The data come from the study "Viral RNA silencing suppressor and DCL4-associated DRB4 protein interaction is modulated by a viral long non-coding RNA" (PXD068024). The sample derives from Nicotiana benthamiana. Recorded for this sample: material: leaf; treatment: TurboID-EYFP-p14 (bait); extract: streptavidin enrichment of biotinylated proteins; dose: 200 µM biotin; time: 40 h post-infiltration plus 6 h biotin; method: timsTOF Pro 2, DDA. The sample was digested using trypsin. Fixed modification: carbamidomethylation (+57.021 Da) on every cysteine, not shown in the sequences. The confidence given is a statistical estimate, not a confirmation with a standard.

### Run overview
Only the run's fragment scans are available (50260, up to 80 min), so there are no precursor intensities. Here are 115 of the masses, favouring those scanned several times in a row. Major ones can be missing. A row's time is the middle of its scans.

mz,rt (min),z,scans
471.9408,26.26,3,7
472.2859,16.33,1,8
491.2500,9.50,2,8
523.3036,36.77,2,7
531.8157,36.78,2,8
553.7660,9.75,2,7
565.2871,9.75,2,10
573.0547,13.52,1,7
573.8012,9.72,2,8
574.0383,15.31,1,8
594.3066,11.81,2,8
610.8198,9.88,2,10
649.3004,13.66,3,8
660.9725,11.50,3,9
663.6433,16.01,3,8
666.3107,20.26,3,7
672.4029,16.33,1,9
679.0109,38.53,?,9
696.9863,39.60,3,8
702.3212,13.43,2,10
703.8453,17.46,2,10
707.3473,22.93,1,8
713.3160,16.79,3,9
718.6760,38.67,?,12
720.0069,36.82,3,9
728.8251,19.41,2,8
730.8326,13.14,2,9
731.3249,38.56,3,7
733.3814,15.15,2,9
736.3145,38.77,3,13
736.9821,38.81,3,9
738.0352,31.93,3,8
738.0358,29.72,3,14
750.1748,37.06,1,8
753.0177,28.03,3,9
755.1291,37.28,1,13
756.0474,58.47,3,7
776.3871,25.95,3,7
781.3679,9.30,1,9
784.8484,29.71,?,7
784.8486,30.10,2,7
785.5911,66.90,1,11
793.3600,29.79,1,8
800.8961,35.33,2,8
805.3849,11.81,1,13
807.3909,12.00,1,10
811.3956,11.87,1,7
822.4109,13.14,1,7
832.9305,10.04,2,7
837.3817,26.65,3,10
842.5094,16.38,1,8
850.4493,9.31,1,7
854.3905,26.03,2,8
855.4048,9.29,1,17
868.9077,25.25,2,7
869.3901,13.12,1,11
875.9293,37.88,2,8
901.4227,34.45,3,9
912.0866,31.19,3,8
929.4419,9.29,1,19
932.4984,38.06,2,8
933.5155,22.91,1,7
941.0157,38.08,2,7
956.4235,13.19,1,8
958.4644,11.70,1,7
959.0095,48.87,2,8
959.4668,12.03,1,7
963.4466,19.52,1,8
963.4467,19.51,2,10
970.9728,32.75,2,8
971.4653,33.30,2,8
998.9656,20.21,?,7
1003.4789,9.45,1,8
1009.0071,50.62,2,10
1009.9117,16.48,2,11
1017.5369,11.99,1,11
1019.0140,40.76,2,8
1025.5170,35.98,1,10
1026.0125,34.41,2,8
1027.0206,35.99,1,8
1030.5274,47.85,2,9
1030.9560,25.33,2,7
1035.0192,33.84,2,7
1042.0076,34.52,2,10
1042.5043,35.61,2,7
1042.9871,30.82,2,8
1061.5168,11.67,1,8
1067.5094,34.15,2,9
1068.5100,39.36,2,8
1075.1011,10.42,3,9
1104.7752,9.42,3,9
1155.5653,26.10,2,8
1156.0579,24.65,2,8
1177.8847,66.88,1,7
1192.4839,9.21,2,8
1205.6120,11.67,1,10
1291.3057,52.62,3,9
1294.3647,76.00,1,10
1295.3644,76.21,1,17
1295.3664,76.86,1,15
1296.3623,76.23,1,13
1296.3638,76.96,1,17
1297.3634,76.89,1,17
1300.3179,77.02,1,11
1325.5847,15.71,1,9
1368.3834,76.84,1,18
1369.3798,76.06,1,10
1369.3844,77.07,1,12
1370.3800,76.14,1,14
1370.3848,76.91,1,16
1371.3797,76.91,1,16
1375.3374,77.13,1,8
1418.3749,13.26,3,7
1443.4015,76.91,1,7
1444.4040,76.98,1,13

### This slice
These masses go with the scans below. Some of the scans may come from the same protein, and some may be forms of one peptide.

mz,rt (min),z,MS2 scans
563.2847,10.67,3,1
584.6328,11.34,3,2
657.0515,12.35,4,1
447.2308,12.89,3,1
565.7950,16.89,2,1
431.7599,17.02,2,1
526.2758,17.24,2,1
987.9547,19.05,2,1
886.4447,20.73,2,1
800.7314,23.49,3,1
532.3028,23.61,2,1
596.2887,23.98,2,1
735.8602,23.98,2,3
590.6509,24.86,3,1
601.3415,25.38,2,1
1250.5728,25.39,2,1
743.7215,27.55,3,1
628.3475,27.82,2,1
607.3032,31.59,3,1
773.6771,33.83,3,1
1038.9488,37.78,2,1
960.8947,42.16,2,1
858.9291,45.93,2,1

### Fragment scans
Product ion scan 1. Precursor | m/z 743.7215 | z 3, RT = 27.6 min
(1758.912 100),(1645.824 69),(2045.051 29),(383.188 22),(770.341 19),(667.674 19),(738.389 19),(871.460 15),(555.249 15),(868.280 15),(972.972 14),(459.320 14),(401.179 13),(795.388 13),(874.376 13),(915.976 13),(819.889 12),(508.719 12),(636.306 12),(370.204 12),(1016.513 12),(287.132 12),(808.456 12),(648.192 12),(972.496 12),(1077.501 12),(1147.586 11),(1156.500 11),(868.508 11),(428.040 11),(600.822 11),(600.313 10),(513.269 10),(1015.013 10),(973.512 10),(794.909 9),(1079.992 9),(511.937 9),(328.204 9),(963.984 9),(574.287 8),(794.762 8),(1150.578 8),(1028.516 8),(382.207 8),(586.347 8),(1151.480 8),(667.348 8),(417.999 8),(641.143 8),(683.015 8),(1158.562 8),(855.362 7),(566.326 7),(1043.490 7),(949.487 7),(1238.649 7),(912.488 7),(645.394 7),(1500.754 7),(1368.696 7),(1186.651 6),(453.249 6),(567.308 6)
Top hit: ALTNAIGNLDVH(+15.99)DAYADALKK
Est. probability: 40%
Not ruled out: none
Labelled peaks:
y4	459.32
y6	645.39
y7	808.46
y10	1147.59
y10++	574.29
y14++	794.91
y15	1645.82
y16	1758.91
y18++	972.50
y19	2045.05
y18-NH3++	963.98
b4-H2O	382.21
b4-NH3	383.19
b5-H2O	453.25
b6-H2O	566.33
b6-NH3	567.31
b8-NH3	738.39
b16-NH3++	819.89

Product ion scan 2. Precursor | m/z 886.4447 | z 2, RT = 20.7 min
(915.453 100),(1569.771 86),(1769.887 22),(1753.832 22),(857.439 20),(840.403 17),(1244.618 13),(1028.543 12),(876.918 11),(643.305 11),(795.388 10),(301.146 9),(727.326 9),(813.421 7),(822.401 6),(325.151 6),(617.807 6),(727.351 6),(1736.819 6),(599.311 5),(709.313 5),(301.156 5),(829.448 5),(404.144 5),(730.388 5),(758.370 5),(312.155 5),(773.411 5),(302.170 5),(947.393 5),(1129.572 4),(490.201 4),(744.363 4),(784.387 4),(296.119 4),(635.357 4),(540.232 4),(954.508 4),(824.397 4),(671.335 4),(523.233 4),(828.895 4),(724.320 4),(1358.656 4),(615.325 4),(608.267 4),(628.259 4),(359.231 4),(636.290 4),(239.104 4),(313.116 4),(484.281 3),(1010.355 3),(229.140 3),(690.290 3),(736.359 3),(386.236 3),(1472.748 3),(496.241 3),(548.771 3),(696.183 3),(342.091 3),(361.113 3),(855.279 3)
Top hit: VSNLNDTLPNSEEAIR
Est. probability: 90%
Not ruled out: none
Labelled peaks:
y8	915.45
y9	1028.54
y10	1129.57
y11	1244.62
y12	1358.66
y13++	736.36
b3	301.15
b6	643.31
b7	744.36
b8	857.44
b9	954.51
y5-H2O	599.31
y14-H2O++	784.39
b7-NH3	727.33
b8-NH3	840.40
a8	829.45
internal PNSEEA	628.26

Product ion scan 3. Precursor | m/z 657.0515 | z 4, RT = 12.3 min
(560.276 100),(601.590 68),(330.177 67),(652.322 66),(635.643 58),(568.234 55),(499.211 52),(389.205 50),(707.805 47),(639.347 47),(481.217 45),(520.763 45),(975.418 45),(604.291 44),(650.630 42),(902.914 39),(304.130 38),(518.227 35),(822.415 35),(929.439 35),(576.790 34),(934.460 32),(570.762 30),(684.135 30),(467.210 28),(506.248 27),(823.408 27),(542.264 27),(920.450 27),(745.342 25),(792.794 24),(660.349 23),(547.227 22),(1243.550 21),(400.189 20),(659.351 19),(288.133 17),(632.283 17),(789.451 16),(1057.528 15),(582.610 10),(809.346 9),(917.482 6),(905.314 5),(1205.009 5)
Top hit: unknown

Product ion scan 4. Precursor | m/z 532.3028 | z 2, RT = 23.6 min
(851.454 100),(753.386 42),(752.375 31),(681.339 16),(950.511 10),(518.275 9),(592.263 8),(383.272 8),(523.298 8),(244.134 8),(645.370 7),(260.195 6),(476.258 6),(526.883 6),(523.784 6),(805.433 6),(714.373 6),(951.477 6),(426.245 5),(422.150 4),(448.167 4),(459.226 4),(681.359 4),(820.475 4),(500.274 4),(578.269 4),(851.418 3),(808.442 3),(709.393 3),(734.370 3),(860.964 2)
Top hit: LVVAYEELK
Est. probability: 99%
Not ruled out: none
Labelled peaks:
y2	260.20
y4	518.28
y5	681.34
y6	752.38
y8	950.51
y6-H2O	734.37
p-H2O++	523.30
p-NH3++	523.78
internal YEE	422.15

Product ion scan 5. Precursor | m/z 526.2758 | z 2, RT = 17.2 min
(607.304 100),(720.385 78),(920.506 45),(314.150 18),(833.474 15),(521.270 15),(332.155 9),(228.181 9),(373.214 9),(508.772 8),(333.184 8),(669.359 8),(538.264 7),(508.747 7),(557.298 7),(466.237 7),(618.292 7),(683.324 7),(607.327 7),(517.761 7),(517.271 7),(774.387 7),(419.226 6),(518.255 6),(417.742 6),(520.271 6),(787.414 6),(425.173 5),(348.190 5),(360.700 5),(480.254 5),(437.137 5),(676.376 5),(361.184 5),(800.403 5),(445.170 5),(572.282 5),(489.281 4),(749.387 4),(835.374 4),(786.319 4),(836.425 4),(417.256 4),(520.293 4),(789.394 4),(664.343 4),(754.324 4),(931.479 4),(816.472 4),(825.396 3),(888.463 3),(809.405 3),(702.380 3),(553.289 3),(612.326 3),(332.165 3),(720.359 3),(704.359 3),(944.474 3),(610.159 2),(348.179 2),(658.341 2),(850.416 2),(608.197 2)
Top hit: MSILSTAGSGK
Est. probability: 99%
Not ruled out: none
Labelled peaks:
y4	348.19
y5	419.23
y6	520.27
y7	607.30
y8	720.39
y8++	360.70
y9	833.47
y10	920.51
b3	332.17
b7	704.36
y8-H2O	702.38
b3-H2O	314.15
p-H2O++	517.27
p-NH3++	517.76

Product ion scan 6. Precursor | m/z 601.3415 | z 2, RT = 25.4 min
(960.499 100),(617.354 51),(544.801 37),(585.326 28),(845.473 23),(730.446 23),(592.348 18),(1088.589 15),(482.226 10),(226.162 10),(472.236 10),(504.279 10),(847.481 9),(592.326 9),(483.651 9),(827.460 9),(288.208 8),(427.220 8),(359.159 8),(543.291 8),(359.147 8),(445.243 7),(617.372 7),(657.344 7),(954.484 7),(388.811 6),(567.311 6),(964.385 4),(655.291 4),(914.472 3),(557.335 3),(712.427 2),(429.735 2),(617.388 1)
Top hit: LKDDILSEIR
Est. probability: 99%
Not ruled out: none
Labelled peaks:
y2	288.21
y4	504.28
y5	617.35
y6	730.45
y7	845.47
y8	960.50
y9	1088.59
y9++	544.80
b4	472.24
b5	585.33
b8	914.47
y6-H2O	712.43
y7-H2O	827.46
b5-H2O	567.31
p-H2O++	592.35
internal KDD	359.16

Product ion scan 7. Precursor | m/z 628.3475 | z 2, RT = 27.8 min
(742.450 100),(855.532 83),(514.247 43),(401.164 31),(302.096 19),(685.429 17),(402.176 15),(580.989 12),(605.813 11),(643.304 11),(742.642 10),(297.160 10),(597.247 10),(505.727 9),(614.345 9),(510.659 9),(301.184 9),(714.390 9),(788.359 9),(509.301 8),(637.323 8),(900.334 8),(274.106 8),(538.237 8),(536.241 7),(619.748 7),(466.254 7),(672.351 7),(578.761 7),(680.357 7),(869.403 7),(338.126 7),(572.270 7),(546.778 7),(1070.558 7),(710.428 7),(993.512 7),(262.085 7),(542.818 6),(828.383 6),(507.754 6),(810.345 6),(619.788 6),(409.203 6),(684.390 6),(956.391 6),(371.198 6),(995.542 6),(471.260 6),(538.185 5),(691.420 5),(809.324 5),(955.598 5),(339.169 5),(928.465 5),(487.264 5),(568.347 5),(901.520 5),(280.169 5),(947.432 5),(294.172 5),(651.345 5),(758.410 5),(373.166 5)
Top hit: N(+0.98)GEVLGPQTVLK
Est. probability: 65%
Not ruled out: none
Labelled peaks:
y6	685.43
y7	742.45
y8	855.53
b3	302.10
b4	401.16
b5	514.25
a3	274.11

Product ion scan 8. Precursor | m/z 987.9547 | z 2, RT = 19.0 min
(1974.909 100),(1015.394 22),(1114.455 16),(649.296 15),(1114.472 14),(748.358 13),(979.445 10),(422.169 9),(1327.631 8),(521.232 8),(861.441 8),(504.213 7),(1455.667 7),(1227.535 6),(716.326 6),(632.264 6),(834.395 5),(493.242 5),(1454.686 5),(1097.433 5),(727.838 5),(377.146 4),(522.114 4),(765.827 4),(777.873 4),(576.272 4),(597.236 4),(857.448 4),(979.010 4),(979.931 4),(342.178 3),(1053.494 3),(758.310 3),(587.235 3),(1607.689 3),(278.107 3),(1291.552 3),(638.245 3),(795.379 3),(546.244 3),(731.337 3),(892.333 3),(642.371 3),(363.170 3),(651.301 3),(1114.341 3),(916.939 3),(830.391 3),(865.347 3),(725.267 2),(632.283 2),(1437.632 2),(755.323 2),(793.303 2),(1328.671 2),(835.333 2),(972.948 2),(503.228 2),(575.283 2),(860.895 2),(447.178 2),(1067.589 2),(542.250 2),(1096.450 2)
Top hit: SGYNVQVIVDDNEHEEK
Est. probability: 99%
Not ruled out: none
Labelled peaks:
y4	542.25
y8	1015.39
y9	1114.47
y10	1227.54
y12	1454.69
y12++	727.84
y14++	834.40
b4	422.17
b5	521.23
b6	649.30
b7	748.36
b8	861.44
y9-H2O	1096.45
y9-NH3	1097.43
y12-NH3	1437.63
b5-H2O	503.23
b5-NH3	504.21
b6-NH3	632.26
b7-NH3	731.34
a5	493.24
p-NH3++	979.45
p	1974.91
internal NVQ	342.18

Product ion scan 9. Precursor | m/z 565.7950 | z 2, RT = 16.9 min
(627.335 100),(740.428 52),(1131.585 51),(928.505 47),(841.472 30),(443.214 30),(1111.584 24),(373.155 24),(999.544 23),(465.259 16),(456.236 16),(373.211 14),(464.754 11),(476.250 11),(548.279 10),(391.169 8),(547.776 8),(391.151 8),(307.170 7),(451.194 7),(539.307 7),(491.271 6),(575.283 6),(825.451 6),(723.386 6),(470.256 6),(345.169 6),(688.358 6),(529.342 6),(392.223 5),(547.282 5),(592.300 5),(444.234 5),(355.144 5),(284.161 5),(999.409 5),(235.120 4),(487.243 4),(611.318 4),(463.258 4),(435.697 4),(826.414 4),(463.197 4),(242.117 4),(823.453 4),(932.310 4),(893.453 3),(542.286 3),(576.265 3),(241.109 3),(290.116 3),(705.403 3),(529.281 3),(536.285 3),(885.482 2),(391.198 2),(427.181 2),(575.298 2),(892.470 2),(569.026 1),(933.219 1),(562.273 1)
Top hit: MASTIAIHMR
Est. probability: 99%
Not ruled out: none
Labelled peaks:
y3	443.21
y5	627.34
y6	740.43
y7	841.47
y8	928.51
y8++	464.75
y9	999.54
b3	290.12
b4	391.17
b6	575.28
b7	688.36
y6-NH3	723.39
y7-H2O	823.45
y8-NH3++	456.24
y9-H2O++	491.27
b4-H2O	373.16

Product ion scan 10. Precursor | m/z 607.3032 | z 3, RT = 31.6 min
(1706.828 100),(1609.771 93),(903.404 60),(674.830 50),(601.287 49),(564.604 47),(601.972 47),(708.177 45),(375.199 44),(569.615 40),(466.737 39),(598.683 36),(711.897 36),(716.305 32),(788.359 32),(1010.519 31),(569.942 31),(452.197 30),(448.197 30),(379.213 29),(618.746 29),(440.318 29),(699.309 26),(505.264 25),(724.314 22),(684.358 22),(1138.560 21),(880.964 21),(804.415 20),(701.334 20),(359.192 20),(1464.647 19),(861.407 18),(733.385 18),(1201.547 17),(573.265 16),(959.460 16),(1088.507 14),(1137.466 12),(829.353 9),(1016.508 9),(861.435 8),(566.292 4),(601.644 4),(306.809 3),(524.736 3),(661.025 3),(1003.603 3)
Top hit: IPTAHYEFGANFIDPK
Est. probability: 99%
Not ruled out: none
Labelled peaks:
y3	359.19
y6	733.39
y7	804.42
y8	861.44
y14	1609.77
y15	1706.83
b8	959.46
b11	1201.55
b11++	601.29
b12++	674.83
internal NFI	375.20
internal PTAHYE	699.31

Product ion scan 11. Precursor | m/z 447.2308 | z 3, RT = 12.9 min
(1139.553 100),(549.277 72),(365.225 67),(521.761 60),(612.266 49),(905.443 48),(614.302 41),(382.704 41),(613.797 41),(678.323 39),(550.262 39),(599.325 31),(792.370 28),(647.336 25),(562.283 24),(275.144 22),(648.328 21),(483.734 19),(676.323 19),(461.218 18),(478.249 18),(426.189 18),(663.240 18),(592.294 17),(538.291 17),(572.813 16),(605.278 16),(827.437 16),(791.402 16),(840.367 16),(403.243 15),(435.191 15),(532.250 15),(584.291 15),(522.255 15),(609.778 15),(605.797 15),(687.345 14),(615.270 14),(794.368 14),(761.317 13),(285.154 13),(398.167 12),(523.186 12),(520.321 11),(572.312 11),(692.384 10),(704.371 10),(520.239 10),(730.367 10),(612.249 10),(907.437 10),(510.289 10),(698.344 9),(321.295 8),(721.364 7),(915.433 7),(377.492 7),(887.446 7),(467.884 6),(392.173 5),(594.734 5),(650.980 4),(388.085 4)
Top hit: LSPHIDGAPNYR
Est. probability: 99%
Not ruled out: none
Labelled peaks:
y4	549.28
y4++	275.14
y7	792.37
y8	905.44
y9++	521.76
y10	1139.55
y11++	613.80
b8	791.40
y3-NH3	435.19
y4-NH3	532.25
y8-H2O	887.45
y11-NH3++	605.28
y11++ M+1	614.30

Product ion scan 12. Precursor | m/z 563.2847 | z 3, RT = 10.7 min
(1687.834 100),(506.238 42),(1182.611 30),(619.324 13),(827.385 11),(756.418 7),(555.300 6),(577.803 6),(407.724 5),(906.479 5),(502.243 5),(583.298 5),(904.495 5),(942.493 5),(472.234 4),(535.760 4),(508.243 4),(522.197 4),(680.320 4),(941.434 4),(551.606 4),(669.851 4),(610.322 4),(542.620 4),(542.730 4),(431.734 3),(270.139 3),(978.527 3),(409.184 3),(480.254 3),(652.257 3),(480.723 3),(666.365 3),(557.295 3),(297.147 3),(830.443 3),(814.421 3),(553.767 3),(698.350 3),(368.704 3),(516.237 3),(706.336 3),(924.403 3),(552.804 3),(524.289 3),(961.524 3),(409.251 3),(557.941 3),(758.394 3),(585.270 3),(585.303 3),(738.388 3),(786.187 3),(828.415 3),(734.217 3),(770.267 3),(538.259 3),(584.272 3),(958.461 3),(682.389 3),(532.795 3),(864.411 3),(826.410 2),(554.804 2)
Top hit: SERPDLENKIPSM(+15.99)R
Est. probability: 98%
Not ruled out: none
Labelled peaks:
y3	409.18
y4	506.24
y5	619.32
b5	585.27
b6	698.35
b7	827.39
b8	941.43
b10	1182.61
b8-NH3	924.40
b10-NH3++	583.30
p	1687.83

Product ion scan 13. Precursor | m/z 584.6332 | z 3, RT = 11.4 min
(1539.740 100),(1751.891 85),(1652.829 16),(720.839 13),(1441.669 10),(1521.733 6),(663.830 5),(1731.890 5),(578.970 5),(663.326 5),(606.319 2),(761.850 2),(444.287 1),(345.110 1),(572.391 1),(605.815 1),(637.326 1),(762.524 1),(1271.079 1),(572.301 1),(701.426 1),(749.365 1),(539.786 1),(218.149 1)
Top hit: VIVDDNEHEEKLVGR
Est. probability: 99%
Not ruled out: none
Labelled peaks:
y4	444.29
y5	572.39
y6	701.43
y10++	605.82
y11++	663.33
y12++	720.84
y13	1539.74
y14	1652.83
y9-H2O++	539.79
y13-H2O	1521.73
y13-NH3++	761.85
p-NH3+++	578.97
p	1751.89
y11++ M+1	663.83

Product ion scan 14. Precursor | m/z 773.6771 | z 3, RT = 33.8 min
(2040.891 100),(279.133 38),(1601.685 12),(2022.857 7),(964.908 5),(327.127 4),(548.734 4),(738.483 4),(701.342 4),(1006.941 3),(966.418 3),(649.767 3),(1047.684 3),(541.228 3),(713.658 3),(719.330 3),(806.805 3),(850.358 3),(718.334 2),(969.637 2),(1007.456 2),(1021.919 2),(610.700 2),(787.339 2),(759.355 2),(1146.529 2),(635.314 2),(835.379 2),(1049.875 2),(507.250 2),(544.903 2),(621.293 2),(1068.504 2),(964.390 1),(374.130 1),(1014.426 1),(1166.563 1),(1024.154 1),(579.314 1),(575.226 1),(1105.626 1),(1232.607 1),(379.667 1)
Top hit: NKRDDEGEDNWELPDGGLPY
Est. probability: 90%
Not ruled out: none
Labelled peaks:
y2	279.13
y6	621.29
y7	718.33
y10	1146.53
b13	1601.69
b17++	964.39
b18	2040.89
b18-H2O	2022.86
internal PDGG	327.13

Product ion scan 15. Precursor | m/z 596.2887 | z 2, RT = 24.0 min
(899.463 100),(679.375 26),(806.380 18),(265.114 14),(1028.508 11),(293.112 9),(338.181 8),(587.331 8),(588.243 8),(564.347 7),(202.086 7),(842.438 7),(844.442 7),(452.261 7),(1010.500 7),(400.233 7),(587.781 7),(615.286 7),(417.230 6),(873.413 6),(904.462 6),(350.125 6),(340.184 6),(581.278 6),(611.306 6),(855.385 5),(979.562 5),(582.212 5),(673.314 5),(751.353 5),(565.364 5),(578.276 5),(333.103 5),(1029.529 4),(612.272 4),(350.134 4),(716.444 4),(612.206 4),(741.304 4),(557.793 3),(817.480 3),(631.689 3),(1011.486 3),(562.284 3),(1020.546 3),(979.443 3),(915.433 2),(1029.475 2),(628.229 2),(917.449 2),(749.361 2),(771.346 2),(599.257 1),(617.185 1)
Top hit: YEGYDIIYR
Est. probability: 99%
Not ruled out: none
Labelled peaks:
y2	338.18
y4	564.35
y5	679.38
y6	842.44
y7	899.46
y8	1028.51
b2	293.11
b3	350.13
b5	628.23
b6	741.30
y8-H2O	1010.50
y8-NH3	1011.49
a2	265.11
p-NH3++	587.78

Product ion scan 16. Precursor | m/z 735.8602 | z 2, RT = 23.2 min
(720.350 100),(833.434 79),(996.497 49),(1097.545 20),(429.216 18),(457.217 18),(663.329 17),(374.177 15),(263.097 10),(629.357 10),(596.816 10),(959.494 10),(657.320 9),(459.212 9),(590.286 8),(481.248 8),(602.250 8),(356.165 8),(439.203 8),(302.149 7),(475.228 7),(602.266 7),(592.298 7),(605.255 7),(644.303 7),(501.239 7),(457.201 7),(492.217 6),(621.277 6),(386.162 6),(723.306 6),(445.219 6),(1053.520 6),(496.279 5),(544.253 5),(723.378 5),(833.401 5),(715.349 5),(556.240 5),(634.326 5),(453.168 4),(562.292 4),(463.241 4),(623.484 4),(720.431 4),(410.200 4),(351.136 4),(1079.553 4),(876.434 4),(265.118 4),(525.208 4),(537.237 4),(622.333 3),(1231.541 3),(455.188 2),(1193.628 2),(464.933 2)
Top hit: EMLTYLGAEQTSK
Est. probability: 99%
Not ruled out: none
Labelled peaks:
y5	592.30
y6	663.33
y7	720.35
y8	833.43
y9	996.50
y10	1097.55
b3	374.18
y11-H2O++	596.82
b3-H2O	356.17
internal TY	265.12

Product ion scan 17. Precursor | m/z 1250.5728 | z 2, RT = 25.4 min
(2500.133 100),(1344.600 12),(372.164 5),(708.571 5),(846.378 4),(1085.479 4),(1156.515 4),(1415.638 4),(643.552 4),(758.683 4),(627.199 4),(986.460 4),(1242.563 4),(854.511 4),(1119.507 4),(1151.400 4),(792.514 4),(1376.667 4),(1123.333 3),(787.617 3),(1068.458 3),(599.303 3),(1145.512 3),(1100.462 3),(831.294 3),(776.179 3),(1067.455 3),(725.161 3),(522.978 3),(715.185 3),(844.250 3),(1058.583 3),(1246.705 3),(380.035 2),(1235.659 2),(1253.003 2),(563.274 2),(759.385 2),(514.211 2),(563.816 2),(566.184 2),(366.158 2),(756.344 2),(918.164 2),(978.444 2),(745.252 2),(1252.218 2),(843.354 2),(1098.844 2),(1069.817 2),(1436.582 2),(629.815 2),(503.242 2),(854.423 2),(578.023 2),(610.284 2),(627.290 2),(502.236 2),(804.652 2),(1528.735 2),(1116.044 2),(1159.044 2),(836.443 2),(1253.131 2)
Top hit: ANWGTPTDEIAPETEEPVTEGEK
Est. probability: 90%
Not ruled out: none
Labelled peaks:
y5	563.27
y7	759.39
y12	1344.60
y13	1415.64
y14	1528.74
b3	372.16
b6	627.29
b8	843.35
b10	1085.48
b11	1156.52
y14-NH3++	756.34
b10-H2O	1067.46
b10-NH3	1068.46

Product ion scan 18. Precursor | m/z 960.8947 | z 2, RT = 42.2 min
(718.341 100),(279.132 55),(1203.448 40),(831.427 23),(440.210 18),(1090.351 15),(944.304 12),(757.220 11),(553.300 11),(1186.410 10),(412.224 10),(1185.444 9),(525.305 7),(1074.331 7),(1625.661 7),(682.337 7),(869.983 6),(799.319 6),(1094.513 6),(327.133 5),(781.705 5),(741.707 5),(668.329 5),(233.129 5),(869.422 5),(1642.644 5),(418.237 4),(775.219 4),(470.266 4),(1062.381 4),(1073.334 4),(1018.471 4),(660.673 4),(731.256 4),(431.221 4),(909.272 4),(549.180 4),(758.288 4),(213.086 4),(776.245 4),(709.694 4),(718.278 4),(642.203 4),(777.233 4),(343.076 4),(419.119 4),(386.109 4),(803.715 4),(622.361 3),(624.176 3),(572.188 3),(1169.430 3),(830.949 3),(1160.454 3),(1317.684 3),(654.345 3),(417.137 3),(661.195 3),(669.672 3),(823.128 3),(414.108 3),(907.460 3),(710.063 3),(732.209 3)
Relative to scan 14, this peptide measures about 398.23 Da lighter. Shared peaks include that scan's y2 and y7. Moved by the same mass: scan 14's b13 to 1203.45 (b10 here), b18 to 1642.64 (b15 here).
Top hit: DDEGEDNWELPDGGLPY
Est. probability: 90%
Not ruled out: none
Labelled peaks:
y2	279.13
y7	718.34
y8	831.43
b6	661.20
b9	1090.35
b10	1203.45
b15	1642.64
b7-H2O	757.22
b8-NH3	944.30
b9-NH3	1073.33
b10-H2O	1185.44
b10-NH3	1186.41
internal PD	213.09
internal PDGG	327.13

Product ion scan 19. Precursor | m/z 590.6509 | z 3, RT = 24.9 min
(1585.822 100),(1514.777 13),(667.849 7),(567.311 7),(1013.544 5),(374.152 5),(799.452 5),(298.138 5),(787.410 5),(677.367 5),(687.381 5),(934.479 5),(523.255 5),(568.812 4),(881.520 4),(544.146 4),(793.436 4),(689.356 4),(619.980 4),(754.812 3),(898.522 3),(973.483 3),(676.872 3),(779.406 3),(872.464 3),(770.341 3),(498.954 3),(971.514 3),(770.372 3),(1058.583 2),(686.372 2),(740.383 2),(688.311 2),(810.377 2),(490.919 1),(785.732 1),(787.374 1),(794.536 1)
Top hit: AIAYTNHTVLPEALEK
Est. probability: 90%
Not ruled out: none
Labelled peaks:
y6	686.37
y7	799.45
y8	898.52
y10++	568.81
y13	1514.78
y14	1585.82
y12-NH3++	667.85
internal PEA	298.14

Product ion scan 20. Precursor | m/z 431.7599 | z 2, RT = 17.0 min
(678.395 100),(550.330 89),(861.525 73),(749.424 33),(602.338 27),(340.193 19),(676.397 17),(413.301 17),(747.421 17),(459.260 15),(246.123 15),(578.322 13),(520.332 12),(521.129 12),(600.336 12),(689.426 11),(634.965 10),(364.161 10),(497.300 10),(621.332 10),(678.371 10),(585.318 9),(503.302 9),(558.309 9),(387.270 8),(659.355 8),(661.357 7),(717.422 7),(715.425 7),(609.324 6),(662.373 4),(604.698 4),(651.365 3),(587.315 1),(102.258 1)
Top hit: LAQYVLR
Est. probability: 95%
Not ruled out: none
Labelled peaks:
y3	387.27
y4	550.33
y5	678.40
y6	749.42
y5-NH3	661.36

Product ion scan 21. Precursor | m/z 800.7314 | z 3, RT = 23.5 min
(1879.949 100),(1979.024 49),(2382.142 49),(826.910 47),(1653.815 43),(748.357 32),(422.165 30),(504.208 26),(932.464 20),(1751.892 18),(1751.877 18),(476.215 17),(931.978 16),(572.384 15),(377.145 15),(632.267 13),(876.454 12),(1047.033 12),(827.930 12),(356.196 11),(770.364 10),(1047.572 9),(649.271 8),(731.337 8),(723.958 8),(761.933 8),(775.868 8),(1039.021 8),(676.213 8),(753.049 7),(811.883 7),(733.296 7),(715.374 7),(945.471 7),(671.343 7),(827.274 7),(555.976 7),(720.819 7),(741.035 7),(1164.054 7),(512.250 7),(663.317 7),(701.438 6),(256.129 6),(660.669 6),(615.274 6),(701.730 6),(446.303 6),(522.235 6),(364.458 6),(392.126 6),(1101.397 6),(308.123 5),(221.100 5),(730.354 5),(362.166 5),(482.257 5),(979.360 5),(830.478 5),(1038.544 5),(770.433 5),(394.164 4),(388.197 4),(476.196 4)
Against scan 8, the neutral mass is about 425.28 Da heavier. Shared peaks include that scan's b4 and b7. Moved by the same mass, divided by the ion's charge: that scan's y12 to 1879.95 (y16 here), y14++ to 1047.03 (y18++ here).
Top hit: SGYNVQVIVDDNEHEEKLVGR
Est. probability: 99%
Not ruled out: none
Labelled peaks:
y5	572.38
y6	701.44
y7	830.48
y11++	663.32
y13++	770.36
y14++	826.91
y15	1751.89
y15++	876.45
y16	1879.95
y17	1979.02
y18++	1047.03
b3	308.12
b4	422.17
b7	748.36
y16-NH3++	931.98
b5-NH3	504.21
b6-NH3	632.27
b7-H2O	730.35
b7-NH3	731.34

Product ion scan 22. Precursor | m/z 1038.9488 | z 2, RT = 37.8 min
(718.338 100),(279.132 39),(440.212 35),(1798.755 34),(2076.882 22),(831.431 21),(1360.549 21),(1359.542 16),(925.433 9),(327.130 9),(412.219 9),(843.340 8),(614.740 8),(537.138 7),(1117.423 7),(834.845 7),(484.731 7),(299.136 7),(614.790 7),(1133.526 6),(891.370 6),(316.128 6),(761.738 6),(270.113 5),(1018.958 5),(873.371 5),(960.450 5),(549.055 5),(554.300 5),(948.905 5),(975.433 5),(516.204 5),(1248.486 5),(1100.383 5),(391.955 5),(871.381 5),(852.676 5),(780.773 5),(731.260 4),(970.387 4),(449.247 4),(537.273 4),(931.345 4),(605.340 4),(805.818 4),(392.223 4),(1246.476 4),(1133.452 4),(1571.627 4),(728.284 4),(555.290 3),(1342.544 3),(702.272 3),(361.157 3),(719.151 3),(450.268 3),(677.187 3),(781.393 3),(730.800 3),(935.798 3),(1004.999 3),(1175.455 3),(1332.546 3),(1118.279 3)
Compared with scan 18, this peptide measures about 156.11 Da heavier. Recurring here: scan 18's y2, y7 and y8. Moved by the same mass: scan 18's b9 to 1246.48 (b10 here), b10 to 1359.54 (b11 here), b15 to 1798.76 (b16 here).
Top hit: RDDEGEDNWELPDGGLPY
Est. probability: 99%
Not ruled out: none
Labelled peaks:
y2	279.13
y3	392.22
y4	449.25
y7	718.34
y8	831.43
y9	960.45
b4	516.20
b6	702.27
b8	931.35
b9	1117.42
b10	1246.48
b11	1359.54
b13	1571.63
b15++	843.34
b16	1798.76
b9-NH3	1100.38
b10-H2O++	614.74
b11-NH3	1342.54
b14-H2O++	805.82
b16-NH3++	891.37
p	2076.88
internal WE	316.13
internal PDGG	327.13
internal PDGGL	440.21
b11 M+1	1360.55

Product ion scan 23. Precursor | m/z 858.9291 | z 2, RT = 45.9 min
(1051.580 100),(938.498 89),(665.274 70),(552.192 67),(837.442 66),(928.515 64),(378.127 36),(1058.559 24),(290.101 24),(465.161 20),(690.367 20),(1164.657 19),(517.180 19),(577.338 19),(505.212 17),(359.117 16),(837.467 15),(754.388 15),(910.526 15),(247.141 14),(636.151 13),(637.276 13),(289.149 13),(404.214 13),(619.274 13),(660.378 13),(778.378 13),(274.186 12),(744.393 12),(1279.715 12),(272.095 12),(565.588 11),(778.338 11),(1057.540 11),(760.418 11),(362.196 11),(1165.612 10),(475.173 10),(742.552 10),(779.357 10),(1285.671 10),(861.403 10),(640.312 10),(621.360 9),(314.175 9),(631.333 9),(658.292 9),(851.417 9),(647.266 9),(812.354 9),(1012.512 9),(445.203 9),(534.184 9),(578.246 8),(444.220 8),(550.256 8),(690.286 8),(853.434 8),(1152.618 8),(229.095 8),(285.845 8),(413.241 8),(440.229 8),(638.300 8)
Top hit: SSDFDLLTFNIASASK at M+1
Est. probability: 90%
Not ruled out: none
Labelled peaks:
y7	690.37
y8	837.44
y9	938.50
y10	1051.58
y11	1164.66
b3	290.10
b5	552.19
b6	665.27
y12-H2O++	631.33
b5-H2O	534.18
b6-H2O	647.27
b8-H2O	861.40
a6	637.28
internal DFD	378.13
internal SDFD	465.16

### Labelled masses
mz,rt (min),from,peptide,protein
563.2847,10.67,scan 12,SERPDLENKIPSM(+15.99)R,"Alpha-1,4 glucan phosphorylase (A0A1U7VA08)"
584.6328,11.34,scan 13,VIVDDNEHEEKLVGR,Uncharacterized protein LOC104226503 (A0A1U7WDT7)
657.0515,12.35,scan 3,unlabelled,-
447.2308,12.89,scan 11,LSPHIDGAPNYR,Uncharacterized protein LOC107778927 (A0AC58T9Y1)
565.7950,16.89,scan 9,MASTIAIHMR,Large ribosomal subunit protein uL13c (A0A1U7X9B9)
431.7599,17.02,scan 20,LAQYVLR,"Alpha-1,4 glucan phosphorylase (A0A1U7VA08)"
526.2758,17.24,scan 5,MSILSTAGSGK,"Alpha-1,4 glucan phosphorylase (A0A1U7VA08)"
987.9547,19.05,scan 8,SGYNVQVIVDDNEHEEK,Uncharacterized protein LOC104226503 (A0A1U7WDT7)
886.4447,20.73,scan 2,VSNLNDTLPNSEEAIR,Uncharacterized protein LOC107778927 (A0AC58T9Y1)
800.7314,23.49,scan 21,SGYNVQVIVDDNEHEEKLVGR,Uncharacterized protein LOC104226503 (A0A1U7WDT7)
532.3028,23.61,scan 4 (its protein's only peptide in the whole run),LVVAYEELK,pabf (rests on one peptide)
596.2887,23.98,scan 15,YEGYDIIYR,Uncharacterized protein LOC107778927 (A0AC58T9Y1)
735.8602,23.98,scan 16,EMLTYLGAEQTSK,Uncharacterized protein LOC107778927 (A0AC58T9Y1)
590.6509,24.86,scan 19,AIAYTNHTVLPEALEK,"Alpha-1,4 glucan phosphorylase (A0A1U7VA08)"
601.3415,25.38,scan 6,LKDDILSEIR,Uncharacterized protein LOC107778927 (A0AC58T9Y1)
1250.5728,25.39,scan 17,ANWGTPTDEIAPETEEPVTEGEK,Plasminogen activator inhibitor 1 RNA-binding protein-like (A0A1U7VJK4)
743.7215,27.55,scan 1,ALTNAIGNLDVH(+15.99)DAYADALKK (only a guess),"Alpha-1,4 glucan phosphorylase (A0A1U7VA08), if the peptide is right"
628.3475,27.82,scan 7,N(+0.98)GEVLGPQTVLK (uncertain),"Uncharacterized protein LOC107778927 (A0AC58T9Y1), if the peptide is right"
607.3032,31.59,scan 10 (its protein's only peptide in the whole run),IPTAHYEFGANFIDPK,Mitochondrial import receptor subunit TOM40-1-like (A0A1U7YVT5) (rests on one peptide)
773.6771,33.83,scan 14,NKRDDEGEDNWELPDGGLPY,Uncharacterized protein LOC104226503 (A0A1U7WDT7)
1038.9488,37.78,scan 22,RDDEGEDNWELPDGGLPY,Uncharacterized protein LOC104226503 (A0A1U7WDT7)
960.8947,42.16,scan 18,DDEGEDNWELPDGGLPY,Uncharacterized protein LOC104226503 (A0A1U7WDT7)
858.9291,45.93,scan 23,SSDFDLLTFNIASASK at M+1,Uncharacterized protein LOC107778927 (A0AC58T9Y1)

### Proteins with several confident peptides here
- Scans 2, 6, 11, 15, 16 and 23: 6 peptides of Uncharacterized protein LOC107778927 (LOC107778927, A0AC58T9Y1, Nicotiana tabacum). These scans cover residues 41-52, 268-283, 624-639, 925-937, 991-1000 and 1046-1054 of its 1257 residues. Scan 7 may belong here too.
- Scans 5, 12, 19 and 20: 4 peptides of Alpha-1,4 glucan phosphorylase (LOC104215145, A0A1U7VA08, Nicotiana sylvestris). These scans cover residues 374-389, 419-432, 550-556 and 809-819 of its 842 residues. Scan 1 may belong here too.
- Scans 8, 13, 14, 18, 21 and 22: 6 peptides of Uncharacterized protein LOC104226503 (LOC104226503, A0A1U7WDT7, Nicotiana sylvestris). These scans cover residues 76-96 and 154-173 of its 173 residues.